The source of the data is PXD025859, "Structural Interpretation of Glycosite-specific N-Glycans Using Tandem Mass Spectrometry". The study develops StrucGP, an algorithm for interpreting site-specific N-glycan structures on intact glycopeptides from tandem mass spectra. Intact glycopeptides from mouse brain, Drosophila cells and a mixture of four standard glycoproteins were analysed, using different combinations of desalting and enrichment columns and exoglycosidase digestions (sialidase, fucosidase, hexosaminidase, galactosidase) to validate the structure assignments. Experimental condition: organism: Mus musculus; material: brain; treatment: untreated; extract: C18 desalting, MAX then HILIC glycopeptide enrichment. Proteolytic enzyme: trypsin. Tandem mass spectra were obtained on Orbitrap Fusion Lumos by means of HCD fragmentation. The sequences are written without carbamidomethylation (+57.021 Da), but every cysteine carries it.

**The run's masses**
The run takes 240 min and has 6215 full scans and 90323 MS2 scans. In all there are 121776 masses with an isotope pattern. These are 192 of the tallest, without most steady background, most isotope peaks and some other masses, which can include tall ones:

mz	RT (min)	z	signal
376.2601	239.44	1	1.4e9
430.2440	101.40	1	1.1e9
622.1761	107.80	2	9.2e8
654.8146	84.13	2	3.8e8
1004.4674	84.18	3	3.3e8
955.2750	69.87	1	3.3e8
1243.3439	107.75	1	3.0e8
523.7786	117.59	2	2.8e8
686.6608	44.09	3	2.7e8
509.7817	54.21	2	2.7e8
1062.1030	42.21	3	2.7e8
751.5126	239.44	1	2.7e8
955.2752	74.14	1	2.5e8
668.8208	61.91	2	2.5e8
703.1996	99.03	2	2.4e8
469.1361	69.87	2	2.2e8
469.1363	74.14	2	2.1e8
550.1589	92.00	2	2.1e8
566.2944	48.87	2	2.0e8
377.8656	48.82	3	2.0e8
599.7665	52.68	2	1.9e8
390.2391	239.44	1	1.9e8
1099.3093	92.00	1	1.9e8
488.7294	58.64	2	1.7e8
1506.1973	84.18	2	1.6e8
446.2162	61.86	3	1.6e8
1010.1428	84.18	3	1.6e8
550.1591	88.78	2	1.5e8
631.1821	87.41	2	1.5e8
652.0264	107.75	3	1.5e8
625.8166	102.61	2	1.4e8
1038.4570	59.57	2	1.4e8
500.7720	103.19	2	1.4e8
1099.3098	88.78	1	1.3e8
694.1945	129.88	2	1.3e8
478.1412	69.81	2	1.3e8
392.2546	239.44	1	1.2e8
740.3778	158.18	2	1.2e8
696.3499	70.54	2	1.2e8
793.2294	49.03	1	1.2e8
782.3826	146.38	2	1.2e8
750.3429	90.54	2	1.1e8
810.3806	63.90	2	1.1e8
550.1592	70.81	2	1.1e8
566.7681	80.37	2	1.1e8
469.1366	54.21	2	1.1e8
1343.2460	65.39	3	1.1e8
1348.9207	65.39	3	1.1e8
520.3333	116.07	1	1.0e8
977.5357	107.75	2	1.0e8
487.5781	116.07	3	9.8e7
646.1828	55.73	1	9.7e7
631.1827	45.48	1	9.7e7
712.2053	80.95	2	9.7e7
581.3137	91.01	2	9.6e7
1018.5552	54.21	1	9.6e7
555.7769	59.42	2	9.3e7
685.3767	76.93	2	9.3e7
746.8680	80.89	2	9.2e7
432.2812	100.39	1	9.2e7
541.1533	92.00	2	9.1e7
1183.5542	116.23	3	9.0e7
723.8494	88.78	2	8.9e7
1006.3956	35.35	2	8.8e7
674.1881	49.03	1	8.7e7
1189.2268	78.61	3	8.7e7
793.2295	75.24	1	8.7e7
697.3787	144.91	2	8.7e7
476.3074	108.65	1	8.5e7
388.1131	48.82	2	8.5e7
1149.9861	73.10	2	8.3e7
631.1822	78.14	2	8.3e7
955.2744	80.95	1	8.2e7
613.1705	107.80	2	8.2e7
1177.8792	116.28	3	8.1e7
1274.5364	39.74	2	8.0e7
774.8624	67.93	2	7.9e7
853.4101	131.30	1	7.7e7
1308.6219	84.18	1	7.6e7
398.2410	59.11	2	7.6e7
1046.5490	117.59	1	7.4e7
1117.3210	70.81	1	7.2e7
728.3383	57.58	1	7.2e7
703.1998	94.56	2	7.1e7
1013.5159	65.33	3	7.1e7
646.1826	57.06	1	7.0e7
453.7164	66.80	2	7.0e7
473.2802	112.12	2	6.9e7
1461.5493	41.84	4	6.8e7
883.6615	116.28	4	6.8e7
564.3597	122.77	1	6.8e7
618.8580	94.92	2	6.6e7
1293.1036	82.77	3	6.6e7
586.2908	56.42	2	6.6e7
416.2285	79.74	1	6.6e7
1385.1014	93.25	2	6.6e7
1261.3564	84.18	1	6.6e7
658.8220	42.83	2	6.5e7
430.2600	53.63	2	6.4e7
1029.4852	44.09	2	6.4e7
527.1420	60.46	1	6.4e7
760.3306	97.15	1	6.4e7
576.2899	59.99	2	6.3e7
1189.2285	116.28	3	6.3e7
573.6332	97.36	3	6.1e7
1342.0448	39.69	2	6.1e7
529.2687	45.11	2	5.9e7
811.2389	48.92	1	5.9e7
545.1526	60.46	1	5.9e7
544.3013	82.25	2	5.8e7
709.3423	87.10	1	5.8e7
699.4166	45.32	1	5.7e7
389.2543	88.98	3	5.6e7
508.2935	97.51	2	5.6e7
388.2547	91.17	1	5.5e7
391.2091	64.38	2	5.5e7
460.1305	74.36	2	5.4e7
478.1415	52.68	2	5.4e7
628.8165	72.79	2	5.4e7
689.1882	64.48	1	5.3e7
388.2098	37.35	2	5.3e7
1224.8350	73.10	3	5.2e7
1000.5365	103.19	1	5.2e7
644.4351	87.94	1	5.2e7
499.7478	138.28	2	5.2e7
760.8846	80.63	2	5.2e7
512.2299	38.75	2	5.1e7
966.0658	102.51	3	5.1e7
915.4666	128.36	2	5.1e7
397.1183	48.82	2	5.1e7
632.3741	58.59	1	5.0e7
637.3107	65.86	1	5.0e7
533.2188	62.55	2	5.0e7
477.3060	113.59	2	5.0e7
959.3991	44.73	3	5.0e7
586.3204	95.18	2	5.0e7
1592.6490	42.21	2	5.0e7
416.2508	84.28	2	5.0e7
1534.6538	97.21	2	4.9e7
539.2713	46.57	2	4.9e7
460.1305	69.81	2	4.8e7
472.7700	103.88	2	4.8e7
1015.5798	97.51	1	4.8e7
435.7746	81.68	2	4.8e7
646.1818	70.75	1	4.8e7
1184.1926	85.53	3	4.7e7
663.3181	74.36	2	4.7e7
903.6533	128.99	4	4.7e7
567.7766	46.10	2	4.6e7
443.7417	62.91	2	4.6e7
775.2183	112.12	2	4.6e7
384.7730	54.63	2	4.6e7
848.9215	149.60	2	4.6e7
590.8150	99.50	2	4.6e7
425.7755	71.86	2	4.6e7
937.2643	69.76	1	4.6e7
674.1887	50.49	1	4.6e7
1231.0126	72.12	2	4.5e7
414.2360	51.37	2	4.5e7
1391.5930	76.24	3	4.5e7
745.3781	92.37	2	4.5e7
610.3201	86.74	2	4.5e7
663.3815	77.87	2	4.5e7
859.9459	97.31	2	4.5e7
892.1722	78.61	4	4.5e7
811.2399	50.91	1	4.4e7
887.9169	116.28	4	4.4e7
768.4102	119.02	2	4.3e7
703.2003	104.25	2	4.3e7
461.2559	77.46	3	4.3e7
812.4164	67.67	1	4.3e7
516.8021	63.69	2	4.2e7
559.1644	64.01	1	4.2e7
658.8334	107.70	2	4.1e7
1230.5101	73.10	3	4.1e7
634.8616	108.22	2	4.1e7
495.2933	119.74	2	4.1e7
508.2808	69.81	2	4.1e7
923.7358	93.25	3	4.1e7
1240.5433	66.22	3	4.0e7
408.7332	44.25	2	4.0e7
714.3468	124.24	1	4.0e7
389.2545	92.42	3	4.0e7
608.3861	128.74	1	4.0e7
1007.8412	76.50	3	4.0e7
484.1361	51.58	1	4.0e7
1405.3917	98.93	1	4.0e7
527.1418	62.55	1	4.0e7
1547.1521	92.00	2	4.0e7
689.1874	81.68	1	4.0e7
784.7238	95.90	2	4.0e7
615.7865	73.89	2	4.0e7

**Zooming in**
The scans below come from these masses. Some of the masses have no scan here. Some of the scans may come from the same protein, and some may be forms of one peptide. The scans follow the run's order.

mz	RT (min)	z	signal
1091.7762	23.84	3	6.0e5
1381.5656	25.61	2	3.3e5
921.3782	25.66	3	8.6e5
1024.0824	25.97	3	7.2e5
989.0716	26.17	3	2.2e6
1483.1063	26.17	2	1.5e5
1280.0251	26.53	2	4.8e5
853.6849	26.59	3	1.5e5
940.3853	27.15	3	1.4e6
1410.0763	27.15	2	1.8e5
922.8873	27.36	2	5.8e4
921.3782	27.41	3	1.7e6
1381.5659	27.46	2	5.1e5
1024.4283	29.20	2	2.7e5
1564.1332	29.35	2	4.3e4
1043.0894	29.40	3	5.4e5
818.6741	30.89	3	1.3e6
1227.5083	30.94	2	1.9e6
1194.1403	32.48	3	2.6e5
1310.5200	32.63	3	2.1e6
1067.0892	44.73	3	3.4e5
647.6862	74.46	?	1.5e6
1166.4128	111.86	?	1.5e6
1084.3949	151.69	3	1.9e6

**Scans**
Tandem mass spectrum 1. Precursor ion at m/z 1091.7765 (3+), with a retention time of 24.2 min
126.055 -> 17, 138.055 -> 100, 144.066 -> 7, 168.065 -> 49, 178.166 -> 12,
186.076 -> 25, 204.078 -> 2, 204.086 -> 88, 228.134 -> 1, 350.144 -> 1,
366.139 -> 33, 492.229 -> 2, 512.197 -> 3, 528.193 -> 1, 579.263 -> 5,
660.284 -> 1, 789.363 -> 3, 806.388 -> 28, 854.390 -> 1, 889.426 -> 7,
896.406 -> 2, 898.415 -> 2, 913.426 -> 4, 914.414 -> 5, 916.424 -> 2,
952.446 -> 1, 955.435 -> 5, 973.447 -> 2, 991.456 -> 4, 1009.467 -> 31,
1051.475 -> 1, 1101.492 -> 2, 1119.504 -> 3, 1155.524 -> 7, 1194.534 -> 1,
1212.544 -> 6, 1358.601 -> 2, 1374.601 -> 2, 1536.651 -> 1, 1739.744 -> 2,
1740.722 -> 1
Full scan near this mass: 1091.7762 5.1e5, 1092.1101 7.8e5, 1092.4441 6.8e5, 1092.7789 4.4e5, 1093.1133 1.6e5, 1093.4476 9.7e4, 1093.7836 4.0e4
Best hit: NISSEEK, glycosylated (about 2467 Da of glycan, composition uncertain)
Reliability: very likely
Assigned peaks: {"492.23": "y4", "579.26": "y5", "228.13": "b2", "660.28": "b6", "138.06": "HexNAc fragment oxonium", "144.07": "HexNAc fragment oxonium", "168.07": "HexNAc-2H2O oxonium", "186.08": "HexNAc-H2O oxonium", "204.09": "HexNAc oxonium", "366.14": "HexHexNAc oxonium", "512.20": "HexHexNAcFuc oxonium", "528.19": "Hex2HexNAc oxonium", "806.39": "Y0", "1009.47": "Y1", "1155.52": "Y1+Fuc", "1212.54": "Y2", "1358.60": "Y2+Fuc", "1374.60": "Y3", "1536.65": "Y4"}

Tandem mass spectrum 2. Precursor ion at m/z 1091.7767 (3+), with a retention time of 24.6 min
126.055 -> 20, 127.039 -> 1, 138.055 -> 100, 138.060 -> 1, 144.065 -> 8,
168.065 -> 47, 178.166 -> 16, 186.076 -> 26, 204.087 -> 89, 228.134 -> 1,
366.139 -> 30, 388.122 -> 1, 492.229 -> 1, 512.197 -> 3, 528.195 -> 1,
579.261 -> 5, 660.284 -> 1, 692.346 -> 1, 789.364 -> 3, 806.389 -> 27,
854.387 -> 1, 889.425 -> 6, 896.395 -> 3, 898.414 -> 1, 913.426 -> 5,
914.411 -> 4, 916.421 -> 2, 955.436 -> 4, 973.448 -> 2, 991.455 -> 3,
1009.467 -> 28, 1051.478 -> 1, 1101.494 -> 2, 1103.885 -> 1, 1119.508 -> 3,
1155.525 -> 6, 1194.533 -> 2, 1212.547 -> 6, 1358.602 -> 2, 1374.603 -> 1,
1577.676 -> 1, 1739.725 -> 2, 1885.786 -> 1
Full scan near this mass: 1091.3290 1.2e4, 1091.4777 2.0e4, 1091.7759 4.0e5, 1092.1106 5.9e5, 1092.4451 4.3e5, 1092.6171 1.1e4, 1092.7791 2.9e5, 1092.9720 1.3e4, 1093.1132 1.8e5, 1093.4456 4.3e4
Best hit: NISSEEK, glycosylated (about 2467 Da of glycan, composition uncertain)
Reliability: very likely
Assigned peaks: {"492.23": "y4", "579.26": "y5", "692.35": "y6", "228.13": "b2", "660.28": "b6", "138.06": "HexNAc fragment oxonium", "144.07": "HexNAc fragment oxonium", "168.07": "HexNAc-2H2O oxonium", "186.08": "HexNAc-H2O oxonium", "204.09": "HexNAc oxonium", "366.14": "HexHexNAc oxonium", "512.20": "HexHexNAcFuc oxonium", "528.20": "Hex2HexNAc oxonium", "806.39": "Y0", "1009.47": "Y1", "1155.53": "Y1+Fuc", "1212.55": "Y2", "1358.60": "Y2+Fuc", "1374.60": "Y3"}

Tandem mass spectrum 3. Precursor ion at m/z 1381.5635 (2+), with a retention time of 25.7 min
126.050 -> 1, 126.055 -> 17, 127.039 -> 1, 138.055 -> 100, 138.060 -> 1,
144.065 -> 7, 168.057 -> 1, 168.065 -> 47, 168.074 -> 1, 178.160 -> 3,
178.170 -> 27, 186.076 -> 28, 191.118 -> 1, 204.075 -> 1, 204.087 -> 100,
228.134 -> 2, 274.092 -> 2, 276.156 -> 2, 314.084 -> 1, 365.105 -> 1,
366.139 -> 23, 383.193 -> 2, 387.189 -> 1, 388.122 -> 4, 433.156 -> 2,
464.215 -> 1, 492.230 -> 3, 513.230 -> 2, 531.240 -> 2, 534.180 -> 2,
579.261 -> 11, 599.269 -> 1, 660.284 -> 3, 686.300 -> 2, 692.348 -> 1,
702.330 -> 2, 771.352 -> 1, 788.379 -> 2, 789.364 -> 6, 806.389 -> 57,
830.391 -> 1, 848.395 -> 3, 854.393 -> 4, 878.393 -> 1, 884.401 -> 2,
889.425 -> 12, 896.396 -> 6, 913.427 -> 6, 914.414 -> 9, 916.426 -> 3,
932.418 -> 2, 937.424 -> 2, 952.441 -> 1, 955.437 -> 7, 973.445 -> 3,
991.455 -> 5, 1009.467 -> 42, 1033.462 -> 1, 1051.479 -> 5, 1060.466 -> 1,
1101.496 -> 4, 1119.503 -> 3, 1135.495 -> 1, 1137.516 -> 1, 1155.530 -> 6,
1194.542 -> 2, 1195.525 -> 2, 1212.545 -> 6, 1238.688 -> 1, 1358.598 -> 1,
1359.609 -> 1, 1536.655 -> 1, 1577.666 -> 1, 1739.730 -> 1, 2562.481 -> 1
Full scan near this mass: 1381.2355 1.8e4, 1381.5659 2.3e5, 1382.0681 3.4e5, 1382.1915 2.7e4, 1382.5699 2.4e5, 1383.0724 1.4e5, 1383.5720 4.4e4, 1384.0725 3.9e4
Best hit: NISSEEK, glycosylated (about 1956 Da of glycan, composition uncertain)
Reliability: very likely
Assigned peaks: {"276.16": "y2", "492.23": "y4", "579.26": "y5", "692.35": "y6", "228.13": "b2", "531.24": "b5", "660.28": "b6", "387.19": "y3-18", "513.23": "b5-18", "138.06": "HexNAc fragment oxonium", "144.07": "HexNAc fragment oxonium", "168.07": "HexNAc-2H2O oxonium", "186.08": "HexNAc-H2O oxonium", "204.09": "HexNAc oxonium", "366.14": "HexHexNAc oxonium", "806.39": "Y0", "1009.47": "Y1", "1155.53": "Y1+Fuc", "1212.55": "Y2", "1358.60": "Y2+Fuc", "1536.66": "Y4", "433.16": "SSEE internal", "1359.61": "Y2+Fuc 13C"}

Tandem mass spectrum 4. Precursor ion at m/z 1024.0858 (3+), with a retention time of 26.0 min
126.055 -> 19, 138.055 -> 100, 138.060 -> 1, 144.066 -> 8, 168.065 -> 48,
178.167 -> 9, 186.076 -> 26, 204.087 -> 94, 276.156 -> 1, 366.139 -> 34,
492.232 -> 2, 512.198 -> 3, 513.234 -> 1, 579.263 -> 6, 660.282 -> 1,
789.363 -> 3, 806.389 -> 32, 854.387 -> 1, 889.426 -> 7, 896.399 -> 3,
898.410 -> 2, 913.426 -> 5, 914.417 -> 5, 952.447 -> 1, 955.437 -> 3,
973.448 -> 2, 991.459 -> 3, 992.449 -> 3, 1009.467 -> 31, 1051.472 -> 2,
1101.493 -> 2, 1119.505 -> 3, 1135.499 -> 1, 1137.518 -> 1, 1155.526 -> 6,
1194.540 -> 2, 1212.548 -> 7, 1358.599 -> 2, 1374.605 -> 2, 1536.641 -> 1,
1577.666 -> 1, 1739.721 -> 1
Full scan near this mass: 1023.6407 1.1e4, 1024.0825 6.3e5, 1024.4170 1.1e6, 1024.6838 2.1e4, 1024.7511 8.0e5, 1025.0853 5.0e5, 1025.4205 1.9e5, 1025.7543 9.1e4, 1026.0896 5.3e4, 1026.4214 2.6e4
Best hit: NISSEEK, glycosylated (about 2264 Da of glycan, composition uncertain)
Reliability: very likely
Assigned peaks: {"276.16": "y2", "492.23": "y4", "579.26": "y5", "660.28": "b6", "513.23": "b5-18", "138.06": "HexNAc fragment oxonium", "144.07": "HexNAc fragment oxonium", "168.07": "HexNAc-2H2O oxonium", "186.08": "HexNAc-H2O oxonium", "204.09": "HexNAc oxonium", "366.14": "HexHexNAc oxonium", "512.20": "HexHexNAcFuc oxonium", "806.39": "Y0", "1009.47": "Y1", "1155.53": "Y1+Fuc", "1212.55": "Y2", "1358.60": "Y2+Fuc", "1374.61": "Y3", "1536.64": "Y4"}

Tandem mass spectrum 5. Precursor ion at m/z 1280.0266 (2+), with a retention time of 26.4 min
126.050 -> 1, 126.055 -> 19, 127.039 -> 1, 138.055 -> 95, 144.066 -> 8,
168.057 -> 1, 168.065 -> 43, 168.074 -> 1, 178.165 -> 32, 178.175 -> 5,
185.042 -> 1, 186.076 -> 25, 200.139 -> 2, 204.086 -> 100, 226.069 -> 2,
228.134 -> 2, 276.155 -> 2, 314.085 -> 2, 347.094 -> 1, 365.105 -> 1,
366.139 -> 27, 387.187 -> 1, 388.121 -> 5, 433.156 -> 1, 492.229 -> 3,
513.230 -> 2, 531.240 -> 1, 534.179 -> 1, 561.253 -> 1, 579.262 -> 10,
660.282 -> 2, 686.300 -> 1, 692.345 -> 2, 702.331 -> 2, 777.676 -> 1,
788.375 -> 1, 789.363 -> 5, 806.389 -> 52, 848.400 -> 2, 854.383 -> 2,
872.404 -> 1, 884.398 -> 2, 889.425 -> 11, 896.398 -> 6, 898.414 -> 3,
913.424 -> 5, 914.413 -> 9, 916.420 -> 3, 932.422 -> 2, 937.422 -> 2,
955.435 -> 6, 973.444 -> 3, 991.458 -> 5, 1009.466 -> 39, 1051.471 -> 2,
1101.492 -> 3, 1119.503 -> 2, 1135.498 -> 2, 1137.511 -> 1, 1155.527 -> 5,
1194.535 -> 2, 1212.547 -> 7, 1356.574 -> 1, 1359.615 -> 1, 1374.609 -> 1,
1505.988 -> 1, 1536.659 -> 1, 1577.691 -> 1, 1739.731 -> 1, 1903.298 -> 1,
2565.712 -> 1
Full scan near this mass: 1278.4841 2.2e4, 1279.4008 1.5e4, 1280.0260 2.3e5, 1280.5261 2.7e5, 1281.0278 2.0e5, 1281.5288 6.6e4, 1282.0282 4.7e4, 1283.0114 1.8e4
Best hit: NISSEEK carrying about 1753 Da of N-glycan of unsettled composition
Reliability: very likely
Assigned peaks: {"276.16": "y2", "492.23": "y4", "579.26": "y5", "692.35": "y6", "228.13": "b2", "531.24": "b5", "660.28": "b6", "387.19": "y3-18", "561.25": "y5-18", "513.23": "b5-18", "200.14": "a2", "138.06": "HexNAc fragment oxonium", "144.07": "HexNAc fragment oxonium", "168.07": "HexNAc-2H2O oxonium", "186.08": "HexNAc-H2O oxonium", "204.09": "HexNAc oxonium", "366.14": "HexHexNAc oxonium", "806.39": "Y0", "1009.47": "Y1", "1155.53": "Y1+Fuc", "1212.55": "Y2", "1374.61": "Y3", "1536.66": "Y4", "433.16": "SSEE internal"}

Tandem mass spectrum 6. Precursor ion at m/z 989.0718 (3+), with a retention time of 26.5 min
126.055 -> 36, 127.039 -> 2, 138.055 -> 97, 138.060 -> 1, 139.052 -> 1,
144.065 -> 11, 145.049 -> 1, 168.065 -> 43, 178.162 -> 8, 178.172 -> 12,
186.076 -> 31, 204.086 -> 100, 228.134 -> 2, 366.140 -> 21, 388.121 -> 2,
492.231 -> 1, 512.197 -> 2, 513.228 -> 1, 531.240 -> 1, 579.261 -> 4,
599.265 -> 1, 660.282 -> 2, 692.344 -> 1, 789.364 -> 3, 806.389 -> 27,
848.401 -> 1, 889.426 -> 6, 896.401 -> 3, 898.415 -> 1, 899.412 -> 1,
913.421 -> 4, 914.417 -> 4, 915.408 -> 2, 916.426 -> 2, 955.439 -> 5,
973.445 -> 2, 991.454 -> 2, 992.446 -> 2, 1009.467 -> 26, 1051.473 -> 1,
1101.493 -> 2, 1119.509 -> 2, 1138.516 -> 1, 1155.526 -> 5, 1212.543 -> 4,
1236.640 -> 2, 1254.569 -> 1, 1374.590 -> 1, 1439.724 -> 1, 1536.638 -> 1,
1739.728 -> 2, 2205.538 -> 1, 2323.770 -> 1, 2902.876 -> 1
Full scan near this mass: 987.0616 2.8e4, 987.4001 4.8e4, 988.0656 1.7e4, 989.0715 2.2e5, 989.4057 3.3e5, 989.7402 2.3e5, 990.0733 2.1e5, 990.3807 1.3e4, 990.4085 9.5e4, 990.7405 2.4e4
Best hit: NISSEEK plus an N-glycan near 2159 Da; its composition is open
Reliability: very likely
Assigned peaks: {"492.23": "y4", "579.26": "y5", "692.34": "y6", "228.13": "b2", "531.24": "b5", "660.28": "b6", "513.23": "b5-18", "138.06": "HexNAc fragment oxonium", "144.07": "HexNAc fragment oxonium", "168.07": "HexNAc-2H2O oxonium", "186.08": "HexNAc-H2O oxonium", "204.09": "HexNAc oxonium", "366.14": "HexHexNAc oxonium", "512.20": "HexHexNAcFuc oxonium", "806.39": "Y0", "1009.47": "Y1", "1155.53": "Y1+Fuc", "1212.54": "Y2", "1374.59": "Y3", "1536.64": "Y4"}

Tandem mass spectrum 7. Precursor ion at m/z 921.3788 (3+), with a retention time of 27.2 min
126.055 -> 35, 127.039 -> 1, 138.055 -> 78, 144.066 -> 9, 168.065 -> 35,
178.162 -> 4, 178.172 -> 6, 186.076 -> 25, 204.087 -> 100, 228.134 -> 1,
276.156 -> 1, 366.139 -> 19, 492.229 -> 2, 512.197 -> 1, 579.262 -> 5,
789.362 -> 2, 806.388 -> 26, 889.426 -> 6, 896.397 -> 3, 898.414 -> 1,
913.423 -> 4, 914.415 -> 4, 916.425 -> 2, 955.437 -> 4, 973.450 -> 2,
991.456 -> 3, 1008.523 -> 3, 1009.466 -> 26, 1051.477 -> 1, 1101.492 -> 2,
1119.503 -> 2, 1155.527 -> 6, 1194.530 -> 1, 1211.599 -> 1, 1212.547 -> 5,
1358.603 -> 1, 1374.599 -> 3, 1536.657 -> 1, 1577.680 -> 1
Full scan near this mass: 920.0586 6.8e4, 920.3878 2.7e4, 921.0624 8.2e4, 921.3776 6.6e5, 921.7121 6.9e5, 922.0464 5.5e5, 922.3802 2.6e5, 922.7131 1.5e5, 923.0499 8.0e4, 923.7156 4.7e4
Best hit: NISSEEK plus an N-glycan near 1956 Da; its composition is open
Reliability: very likely
Assigned peaks: {"276.16": "y2", "492.23": "y4", "579.26": "y5", "228.13": "b2", "138.06": "HexNAc fragment oxonium", "144.07": "HexNAc fragment oxonium", "168.07": "HexNAc-2H2O oxonium", "186.08": "HexNAc-H2O oxonium", "204.09": "HexNAc oxonium", "366.14": "HexHexNAc oxonium", "512.20": "HexHexNAcFuc oxonium", "806.39": "Y0", "1009.47": "Y1", "1155.53": "Y1+Fuc", "1212.55": "Y2", "1358.60": "Y2+Fuc", "1374.60": "Y3", "1536.66": "Y4"}

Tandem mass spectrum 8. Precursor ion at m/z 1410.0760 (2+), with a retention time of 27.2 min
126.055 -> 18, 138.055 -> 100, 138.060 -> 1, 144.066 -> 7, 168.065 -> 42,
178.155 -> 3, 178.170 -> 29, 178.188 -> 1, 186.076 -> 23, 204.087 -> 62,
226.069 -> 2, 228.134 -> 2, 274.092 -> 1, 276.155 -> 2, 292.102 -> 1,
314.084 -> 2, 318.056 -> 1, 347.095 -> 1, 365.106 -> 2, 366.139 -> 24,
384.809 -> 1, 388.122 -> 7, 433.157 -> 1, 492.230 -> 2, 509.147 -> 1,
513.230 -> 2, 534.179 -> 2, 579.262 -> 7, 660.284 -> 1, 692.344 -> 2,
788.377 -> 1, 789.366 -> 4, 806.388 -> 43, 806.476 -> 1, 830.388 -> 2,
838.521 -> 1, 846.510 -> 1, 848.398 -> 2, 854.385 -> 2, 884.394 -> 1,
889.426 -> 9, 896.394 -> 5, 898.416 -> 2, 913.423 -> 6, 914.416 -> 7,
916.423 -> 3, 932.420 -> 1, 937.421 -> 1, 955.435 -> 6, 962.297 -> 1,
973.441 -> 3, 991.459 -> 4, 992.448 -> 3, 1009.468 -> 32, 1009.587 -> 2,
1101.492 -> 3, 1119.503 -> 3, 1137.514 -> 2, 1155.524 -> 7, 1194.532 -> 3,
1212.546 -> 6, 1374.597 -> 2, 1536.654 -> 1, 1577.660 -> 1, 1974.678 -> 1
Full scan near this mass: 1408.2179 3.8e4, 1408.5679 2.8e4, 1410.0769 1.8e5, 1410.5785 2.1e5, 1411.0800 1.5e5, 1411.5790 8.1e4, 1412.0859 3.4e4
Best hit: NISSEEK carrying about 2013 Da of N-glycan of unsettled composition
Reliability: very likely
Assigned peaks: {"276.16": "y2", "492.23": "y4", "579.26": "y5", "692.34": "y6", "228.13": "b2", "660.28": "b6", "513.23": "b5-18", "138.06": "HexNAc fragment oxonium", "144.07": "HexNAc fragment oxonium", "168.07": "HexNAc-2H2O oxonium", "186.08": "HexNAc-H2O oxonium", "204.09": "HexNAc oxonium", "366.14": "HexHexNAc oxonium", "806.39": "Y0", "1009.47": "Y1", "1155.52": "Y1+Fuc", "1212.55": "Y2", "1374.60": "Y3", "1536.65": "Y4", "433.16": "SSEE internal"}

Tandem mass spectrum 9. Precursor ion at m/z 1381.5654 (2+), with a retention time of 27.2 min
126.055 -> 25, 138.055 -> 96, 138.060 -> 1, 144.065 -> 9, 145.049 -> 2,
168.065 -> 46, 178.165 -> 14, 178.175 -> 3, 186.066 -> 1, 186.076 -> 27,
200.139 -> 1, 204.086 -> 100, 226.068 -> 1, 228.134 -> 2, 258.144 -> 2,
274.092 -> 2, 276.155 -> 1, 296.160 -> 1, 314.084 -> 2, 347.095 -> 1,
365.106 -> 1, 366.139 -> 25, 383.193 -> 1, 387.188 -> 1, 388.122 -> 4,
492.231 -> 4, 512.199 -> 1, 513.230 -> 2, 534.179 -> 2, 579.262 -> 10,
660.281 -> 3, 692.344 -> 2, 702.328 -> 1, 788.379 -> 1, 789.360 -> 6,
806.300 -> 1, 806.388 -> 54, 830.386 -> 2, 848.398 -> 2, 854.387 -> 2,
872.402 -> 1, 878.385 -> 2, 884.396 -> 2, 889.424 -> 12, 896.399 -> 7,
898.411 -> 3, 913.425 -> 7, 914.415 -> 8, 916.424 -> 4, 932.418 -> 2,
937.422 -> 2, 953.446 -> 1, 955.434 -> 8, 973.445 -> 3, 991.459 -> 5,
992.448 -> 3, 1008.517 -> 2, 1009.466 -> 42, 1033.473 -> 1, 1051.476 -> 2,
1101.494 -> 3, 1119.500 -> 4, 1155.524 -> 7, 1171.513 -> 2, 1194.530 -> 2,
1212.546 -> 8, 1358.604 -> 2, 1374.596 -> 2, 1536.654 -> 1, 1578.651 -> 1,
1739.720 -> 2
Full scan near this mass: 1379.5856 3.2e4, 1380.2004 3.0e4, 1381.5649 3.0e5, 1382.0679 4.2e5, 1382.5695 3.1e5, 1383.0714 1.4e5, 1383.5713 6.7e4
Best hit: NISSEEK carrying about 1956 Da of N-glycan of unsettled composition
Reliability: very likely
Assigned peaks: {"276.16": "y2", "492.23": "y4", "579.26": "y5", "692.34": "y6", "228.13": "b2", "660.28": "b6", "258.14": "y2-18", "387.19": "y3-18", "513.23": "b5-18", "200.14": "a2", "138.06": "HexNAc fragment oxonium", "144.07": "HexNAc fragment oxonium", "168.07": "HexNAc-2H2O oxonium", "186.08": "HexNAc-H2O oxonium", "204.09": "HexNAc oxonium", "366.14": "HexHexNAc oxonium", "512.20": "HexHexNAcFuc oxonium", "806.39": "Y0", "1009.47": "Y1", "1155.52": "Y1+Fuc", "1212.55": "Y2", "1358.60": "Y2+Fuc", "1374.60": "Y3", "1536.65": "Y4"}

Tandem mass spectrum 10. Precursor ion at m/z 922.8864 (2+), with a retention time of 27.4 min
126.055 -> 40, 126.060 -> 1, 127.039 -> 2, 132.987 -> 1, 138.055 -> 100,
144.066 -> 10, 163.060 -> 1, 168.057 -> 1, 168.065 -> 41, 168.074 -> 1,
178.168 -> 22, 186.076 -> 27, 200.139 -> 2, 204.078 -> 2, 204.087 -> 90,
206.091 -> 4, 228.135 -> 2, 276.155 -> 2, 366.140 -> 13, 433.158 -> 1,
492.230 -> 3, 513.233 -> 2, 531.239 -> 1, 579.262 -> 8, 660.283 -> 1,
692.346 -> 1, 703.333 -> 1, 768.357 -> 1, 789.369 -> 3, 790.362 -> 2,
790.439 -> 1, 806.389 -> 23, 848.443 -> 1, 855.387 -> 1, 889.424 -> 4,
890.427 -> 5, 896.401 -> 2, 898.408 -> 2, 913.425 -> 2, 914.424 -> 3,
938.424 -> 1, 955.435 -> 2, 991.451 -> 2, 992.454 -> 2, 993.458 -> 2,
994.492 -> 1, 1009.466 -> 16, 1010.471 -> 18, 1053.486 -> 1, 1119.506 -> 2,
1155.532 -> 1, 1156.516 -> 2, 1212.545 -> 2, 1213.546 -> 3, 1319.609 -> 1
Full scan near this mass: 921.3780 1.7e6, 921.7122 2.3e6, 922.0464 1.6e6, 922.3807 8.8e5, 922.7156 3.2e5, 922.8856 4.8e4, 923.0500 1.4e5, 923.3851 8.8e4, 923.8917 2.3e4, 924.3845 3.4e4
Best hit: N(+1038.38)ISSEEK
Reliability: very likely
Assigned peaks: {"276.16": "y2", "492.23": "y4", "579.26": "y5", "692.35": "y6", "228.14": "b2", "531.24": "b5", "660.28": "b6", "513.23": "b5-18", "200.14": "a2", "138.06": "HexNAc fragment oxonium", "144.07": "HexNAc fragment oxonium", "168.07": "HexNAc-2H2O oxonium", "186.08": "HexNAc-H2O oxonium", "204.09": "HexNAc oxonium", "366.14": "HexHexNAc oxonium", "806.39": "Y0", "1009.47": "Y1", "1155.53": "Y1+Fuc", "1212.55": "Y2", "433.16": "SSEE internal", "1010.47": "Y1 13C", "1213.55": "Y2 13C"}

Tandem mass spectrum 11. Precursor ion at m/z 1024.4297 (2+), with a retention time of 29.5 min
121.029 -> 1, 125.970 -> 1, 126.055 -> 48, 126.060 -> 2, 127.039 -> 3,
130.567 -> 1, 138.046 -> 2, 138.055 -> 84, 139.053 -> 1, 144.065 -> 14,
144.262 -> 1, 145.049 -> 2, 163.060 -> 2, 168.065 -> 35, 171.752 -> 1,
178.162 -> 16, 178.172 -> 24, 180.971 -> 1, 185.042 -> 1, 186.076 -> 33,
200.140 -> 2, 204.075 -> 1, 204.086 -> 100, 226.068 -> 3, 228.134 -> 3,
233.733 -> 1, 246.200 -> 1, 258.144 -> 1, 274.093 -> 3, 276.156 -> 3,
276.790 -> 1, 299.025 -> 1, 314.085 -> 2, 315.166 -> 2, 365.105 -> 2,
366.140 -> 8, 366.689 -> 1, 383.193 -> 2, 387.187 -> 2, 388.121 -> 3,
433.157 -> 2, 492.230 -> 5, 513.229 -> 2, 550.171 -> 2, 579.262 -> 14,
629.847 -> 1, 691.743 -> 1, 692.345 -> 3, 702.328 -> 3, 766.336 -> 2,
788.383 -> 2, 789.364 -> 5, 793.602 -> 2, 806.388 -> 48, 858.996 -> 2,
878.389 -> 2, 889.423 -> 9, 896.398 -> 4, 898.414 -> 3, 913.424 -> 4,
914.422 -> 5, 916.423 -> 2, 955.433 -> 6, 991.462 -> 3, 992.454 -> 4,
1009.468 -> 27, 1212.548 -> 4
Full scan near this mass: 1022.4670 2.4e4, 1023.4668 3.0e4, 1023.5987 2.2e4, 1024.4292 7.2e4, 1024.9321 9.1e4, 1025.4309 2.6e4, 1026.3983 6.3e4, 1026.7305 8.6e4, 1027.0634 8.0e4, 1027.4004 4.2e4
Best hit: NISSEEK with an N-glycan of about 1241 Da, composition not settled
Reliability: very likely
Assigned peaks: {"276.16": "y2", "492.23": "y4", "579.26": "y5", "692.35": "y6", "228.13": "b2", "315.17": "b3", "258.14": "y2-18", "387.19": "y3-18", "513.23": "b5-18", "200.14": "a2", "138.06": "HexNAc fragment oxonium", "144.07": "HexNAc fragment oxonium", "168.07": "HexNAc-2H2O oxonium", "186.08": "HexNAc-H2O oxonium", "204.09": "HexNAc oxonium", "366.14": "HexHexNAc oxonium", "806.39": "Y0", "1009.47": "Y1", "1212.55": "Y2", "433.16": "SSEE internal"}

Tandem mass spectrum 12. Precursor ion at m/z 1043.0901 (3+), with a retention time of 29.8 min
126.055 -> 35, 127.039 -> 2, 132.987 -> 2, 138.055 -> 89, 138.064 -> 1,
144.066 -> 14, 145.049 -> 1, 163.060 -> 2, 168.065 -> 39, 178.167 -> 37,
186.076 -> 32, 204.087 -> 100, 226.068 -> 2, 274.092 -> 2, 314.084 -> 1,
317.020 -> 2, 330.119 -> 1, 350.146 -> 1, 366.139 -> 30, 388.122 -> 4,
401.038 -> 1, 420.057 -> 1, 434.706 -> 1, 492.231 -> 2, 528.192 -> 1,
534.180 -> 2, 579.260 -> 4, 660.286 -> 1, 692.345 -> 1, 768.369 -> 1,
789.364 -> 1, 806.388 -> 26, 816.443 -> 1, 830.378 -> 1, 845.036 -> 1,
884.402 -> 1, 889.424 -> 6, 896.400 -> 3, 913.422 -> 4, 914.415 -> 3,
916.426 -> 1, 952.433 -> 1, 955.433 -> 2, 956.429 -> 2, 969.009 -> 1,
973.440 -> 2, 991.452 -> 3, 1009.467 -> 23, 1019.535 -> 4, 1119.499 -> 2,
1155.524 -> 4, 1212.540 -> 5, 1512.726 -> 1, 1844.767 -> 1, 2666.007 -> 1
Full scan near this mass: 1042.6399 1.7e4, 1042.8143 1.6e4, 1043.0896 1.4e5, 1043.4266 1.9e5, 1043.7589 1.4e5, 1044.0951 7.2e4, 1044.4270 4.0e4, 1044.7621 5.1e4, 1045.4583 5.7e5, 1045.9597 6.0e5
Best hit: NISSEEK plus an N-glycan near 2321 Da; its composition is open
Reliability: very likely
Assigned peaks: {"492.23": "y4", "579.26": "y5", "692.35": "y6", "660.29": "b6", "138.06": "HexNAc fragment oxonium", "144.07": "HexNAc fragment oxonium", "168.07": "HexNAc-2H2O oxonium", "186.08": "HexNAc-H2O oxonium", "204.09": "HexNAc oxonium", "366.14": "HexHexNAc oxonium", "528.19": "Hex2HexNAc oxonium", "806.39": "Y0", "1009.47": "Y1", "1155.52": "Y1+Fuc", "1212.54": "Y2"}

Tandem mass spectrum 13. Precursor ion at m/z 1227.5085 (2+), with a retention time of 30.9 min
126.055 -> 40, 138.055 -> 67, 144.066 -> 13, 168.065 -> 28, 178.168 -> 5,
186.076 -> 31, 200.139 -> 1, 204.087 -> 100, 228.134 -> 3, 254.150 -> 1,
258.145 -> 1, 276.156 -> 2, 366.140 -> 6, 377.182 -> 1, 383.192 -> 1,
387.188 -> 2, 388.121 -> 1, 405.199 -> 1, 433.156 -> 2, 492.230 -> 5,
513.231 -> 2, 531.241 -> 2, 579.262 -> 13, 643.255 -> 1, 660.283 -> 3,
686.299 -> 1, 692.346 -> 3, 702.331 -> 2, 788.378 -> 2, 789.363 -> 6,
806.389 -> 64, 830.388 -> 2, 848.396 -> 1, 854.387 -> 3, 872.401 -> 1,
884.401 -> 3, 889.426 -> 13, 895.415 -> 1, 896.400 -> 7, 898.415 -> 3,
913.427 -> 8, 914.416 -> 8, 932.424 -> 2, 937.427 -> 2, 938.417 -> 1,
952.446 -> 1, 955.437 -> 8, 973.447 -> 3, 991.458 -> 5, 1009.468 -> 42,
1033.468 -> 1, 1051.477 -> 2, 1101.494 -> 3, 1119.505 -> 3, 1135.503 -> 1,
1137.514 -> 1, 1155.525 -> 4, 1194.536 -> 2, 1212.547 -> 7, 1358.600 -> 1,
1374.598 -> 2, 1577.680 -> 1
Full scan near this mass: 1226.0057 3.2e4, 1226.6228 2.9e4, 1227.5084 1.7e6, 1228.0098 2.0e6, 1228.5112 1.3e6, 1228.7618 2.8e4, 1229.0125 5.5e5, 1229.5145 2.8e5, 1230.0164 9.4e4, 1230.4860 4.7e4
Best hit: N(+1647.61)ISSEEK
Reliability: very likely
Assigned peaks: {"276.16": "y2", "405.20": "y3", "492.23": "y4", "579.26": "y5", "692.35": "y6", "228.13": "b2", "531.24": "b5", "660.28": "b6", "258.15": "y2-18", "387.19": "y3-18", "513.23": "b5-18", "643.26": "b6-17", "200.14": "a2", "138.06": "HexNAc fragment oxonium", "144.07": "HexNAc fragment oxonium", "168.07": "HexNAc-2H2O oxonium", "186.08": "HexNAc-H2O oxonium", "204.09": "HexNAc oxonium", "366.14": "HexHexNAc oxonium", "806.39": "Y0", "1009.47": "Y1", "1155.53": "Y1+Fuc", "1212.55": "Y2", "1358.60": "Y2+Fuc", "1374.60": "Y3", "433.16": "SSEE internal"}

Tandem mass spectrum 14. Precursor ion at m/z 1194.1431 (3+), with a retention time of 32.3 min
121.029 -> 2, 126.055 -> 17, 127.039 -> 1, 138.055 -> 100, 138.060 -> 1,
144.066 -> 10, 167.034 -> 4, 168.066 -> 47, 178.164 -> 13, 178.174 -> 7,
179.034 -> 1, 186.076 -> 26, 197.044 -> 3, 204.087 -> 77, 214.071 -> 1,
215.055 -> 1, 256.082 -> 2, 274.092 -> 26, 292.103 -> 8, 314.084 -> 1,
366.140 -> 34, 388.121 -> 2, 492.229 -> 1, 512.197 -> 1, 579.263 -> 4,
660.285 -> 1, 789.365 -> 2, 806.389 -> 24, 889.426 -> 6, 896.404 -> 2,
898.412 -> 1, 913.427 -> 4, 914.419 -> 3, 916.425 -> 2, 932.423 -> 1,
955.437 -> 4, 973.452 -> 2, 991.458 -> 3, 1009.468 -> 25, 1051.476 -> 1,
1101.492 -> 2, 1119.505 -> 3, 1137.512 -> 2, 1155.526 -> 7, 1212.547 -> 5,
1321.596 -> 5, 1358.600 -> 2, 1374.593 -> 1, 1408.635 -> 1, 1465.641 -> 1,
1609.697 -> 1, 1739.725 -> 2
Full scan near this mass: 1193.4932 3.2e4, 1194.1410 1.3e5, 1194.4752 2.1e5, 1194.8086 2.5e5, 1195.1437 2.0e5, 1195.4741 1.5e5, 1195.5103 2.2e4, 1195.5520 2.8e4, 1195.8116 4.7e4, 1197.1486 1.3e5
Best hit: NISSEEK, glycosylated (about 2774 Da of glycan, composition uncertain)
Reliability: very likely
Assigned peaks: {"492.23": "y4", "579.26": "y5", "660.29": "b6", "138.06": "HexNAc fragment oxonium", "144.07": "HexNAc fragment oxonium", "168.07": "HexNAc-2H2O oxonium", "186.08": "HexNAc-H2O oxonium", "204.09": "HexNAc oxonium", "274.09": "NeuAc-H2O oxonium", "292.10": "NeuAc oxonium", "366.14": "HexHexNAc oxonium", "512.20": "HexHexNAcFuc oxonium", "806.39": "Y0", "1009.47": "Y1", "1155.53": "Y1+Fuc", "1212.55": "Y2", "1358.60": "Y2+Fuc", "1374.59": "Y3"}

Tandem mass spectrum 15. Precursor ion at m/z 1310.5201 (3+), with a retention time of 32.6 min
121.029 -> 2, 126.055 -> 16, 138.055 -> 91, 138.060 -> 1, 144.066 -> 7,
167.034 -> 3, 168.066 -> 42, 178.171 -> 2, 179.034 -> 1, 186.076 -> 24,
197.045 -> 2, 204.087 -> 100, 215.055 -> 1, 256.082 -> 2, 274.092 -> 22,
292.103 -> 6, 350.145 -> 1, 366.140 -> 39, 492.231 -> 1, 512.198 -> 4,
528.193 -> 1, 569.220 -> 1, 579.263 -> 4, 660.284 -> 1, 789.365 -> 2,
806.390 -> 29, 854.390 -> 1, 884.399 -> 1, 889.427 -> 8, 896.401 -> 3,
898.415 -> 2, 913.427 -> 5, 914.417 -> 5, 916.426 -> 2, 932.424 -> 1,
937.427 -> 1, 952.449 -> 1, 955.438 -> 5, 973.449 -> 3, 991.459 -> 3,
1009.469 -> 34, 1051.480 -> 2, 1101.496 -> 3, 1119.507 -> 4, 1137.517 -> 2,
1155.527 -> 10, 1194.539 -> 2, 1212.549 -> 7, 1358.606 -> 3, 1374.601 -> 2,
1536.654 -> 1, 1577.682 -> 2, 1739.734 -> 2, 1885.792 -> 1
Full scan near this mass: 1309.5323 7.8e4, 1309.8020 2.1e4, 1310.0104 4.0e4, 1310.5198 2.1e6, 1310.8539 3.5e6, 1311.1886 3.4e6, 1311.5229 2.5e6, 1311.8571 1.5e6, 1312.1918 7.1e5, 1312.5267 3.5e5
Best hit: NISSEEK carrying about 3123 Da of N-glycan of unsettled composition
Reliability: very likely
Assigned peaks: {"492.23": "y4", "579.26": "y5", "660.28": "b6", "138.06": "HexNAc fragment oxonium", "144.07": "HexNAc fragment oxonium", "168.07": "HexNAc-2H2O oxonium", "186.08": "HexNAc-H2O oxonium", "204.09": "HexNAc oxonium", "274.09": "NeuAc-H2O oxonium", "292.10": "NeuAc oxonium", "366.14": "HexHexNAc oxonium", "512.20": "HexHexNAcFuc oxonium", "528.19": "Hex2HexNAc oxonium", "806.39": "Y0", "1009.47": "Y1", "1155.53": "Y1+Fuc", "1212.55": "Y2", "1358.61": "Y2+Fuc", "1374.60": "Y3", "1536.65": "Y4"}

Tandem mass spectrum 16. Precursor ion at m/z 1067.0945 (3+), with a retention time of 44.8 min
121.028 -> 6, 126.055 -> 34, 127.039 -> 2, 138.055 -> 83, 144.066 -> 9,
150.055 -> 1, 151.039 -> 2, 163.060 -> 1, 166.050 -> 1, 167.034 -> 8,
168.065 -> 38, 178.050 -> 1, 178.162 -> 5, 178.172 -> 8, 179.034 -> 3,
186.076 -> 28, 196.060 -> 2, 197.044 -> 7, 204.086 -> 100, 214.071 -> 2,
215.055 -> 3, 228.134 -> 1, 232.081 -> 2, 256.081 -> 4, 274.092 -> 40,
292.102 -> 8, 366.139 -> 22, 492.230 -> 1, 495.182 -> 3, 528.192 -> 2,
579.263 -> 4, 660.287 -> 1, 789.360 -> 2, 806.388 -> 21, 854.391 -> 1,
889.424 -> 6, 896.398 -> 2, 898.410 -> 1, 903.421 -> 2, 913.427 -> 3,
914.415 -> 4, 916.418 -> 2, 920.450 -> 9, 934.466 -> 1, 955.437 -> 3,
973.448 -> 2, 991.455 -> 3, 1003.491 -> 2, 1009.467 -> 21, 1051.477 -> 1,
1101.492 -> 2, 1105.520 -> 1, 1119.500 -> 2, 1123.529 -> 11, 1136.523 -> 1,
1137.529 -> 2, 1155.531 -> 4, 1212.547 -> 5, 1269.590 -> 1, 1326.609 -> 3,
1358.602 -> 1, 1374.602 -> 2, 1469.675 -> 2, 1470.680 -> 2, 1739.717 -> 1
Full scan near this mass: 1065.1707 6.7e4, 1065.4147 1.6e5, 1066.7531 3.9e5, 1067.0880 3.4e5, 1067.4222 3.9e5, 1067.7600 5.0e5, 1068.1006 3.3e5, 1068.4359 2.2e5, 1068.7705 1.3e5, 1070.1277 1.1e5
Best hit: N(+2391.86)ISSEEK picked at isotope +1
Reliability: very likely
Assigned peaks: {"492.23": "y4", "579.26": "y5", "228.13": "b2", "660.29": "b6", "138.06": "HexNAc fragment oxonium", "144.07": "HexNAc fragment oxonium", "168.07": "HexNAc-2H2O oxonium", "186.08": "HexNAc-H2O oxonium", "204.09": "HexNAc oxonium", "274.09": "NeuAc-H2O oxonium", "292.10": "NeuAc oxonium", "366.14": "HexHexNAc oxonium", "528.19": "Hex2HexNAc oxonium", "806.39": "Y0", "1009.47": "Y1", "1155.53": "Y1+Fuc", "1212.55": "Y2", "1358.60": "Y2+Fuc", "1374.60": "Y3"}

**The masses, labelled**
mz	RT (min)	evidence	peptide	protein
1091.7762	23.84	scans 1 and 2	NISSEEK, glycosylated (about 2467 Da of glycan, composition uncertain)	Ncam1
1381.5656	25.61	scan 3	NISSEEK, glycosylated (about 1956 Da of glycan, composition uncertain)	Ncam1
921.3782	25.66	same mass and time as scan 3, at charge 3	NISSEEK, glycosylated (about 1956 Da of glycan, composition uncertain)	Ncam1
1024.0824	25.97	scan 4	NISSEEK with an N-glycan of about 2264 Da, composition not settled	Ncam1
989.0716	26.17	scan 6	NISSEEK plus an N-glycan near 2159 Da; its composition is open	Ncam1
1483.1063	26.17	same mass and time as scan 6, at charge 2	NISSEEK carrying about 2159 Da of N-glycan of unsettled composition	Ncam1
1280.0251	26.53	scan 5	NISSEEK plus an N-glycan near 1753 Da; its composition is open	Ncam1
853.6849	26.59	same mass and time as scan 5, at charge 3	NISSEEK, glycosylated (about 1753 Da of glycan, composition uncertain)	Ncam1
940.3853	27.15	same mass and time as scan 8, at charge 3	NISSEEK, glycosylated (about 2013 Da of glycan, composition uncertain)	Ncam1
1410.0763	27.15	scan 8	NISSEEK with an N-glycan of about 2013 Da, composition not settled	Ncam1
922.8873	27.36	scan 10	N(+1038.38)ISSEEK	Ncam1
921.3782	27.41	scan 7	NISSEEK with an N-glycan of about 1956 Da, composition not settled	Ncam1
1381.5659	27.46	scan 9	NISSEEK carrying about 1956 Da of N-glycan of unsettled composition	Ncam1
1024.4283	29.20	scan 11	NISSEEK carrying about 1241 Da of N-glycan of unsettled composition	Ncam1
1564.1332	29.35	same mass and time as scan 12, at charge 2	NISSEEK plus an N-glycan near 2321 Da; its composition is open	Ncam1
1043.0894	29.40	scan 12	NISSEEK, glycosylated (about 2321 Da of glycan, composition uncertain)	Ncam1
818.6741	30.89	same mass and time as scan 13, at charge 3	N(+1647.61)ISSEEK	Ncam1
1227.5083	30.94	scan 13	N(+1647.61)ISSEEK	Ncam1
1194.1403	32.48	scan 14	NISSEEK with an N-glycan of about 2774 Da, composition not settled	Ncam1
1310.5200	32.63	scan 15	NISSEEK, glycosylated (about 3123 Da of glycan, composition uncertain)	Ncam1
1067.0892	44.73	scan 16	N(+2391.86)ISSEEK picked at isotope +1	Ncam1
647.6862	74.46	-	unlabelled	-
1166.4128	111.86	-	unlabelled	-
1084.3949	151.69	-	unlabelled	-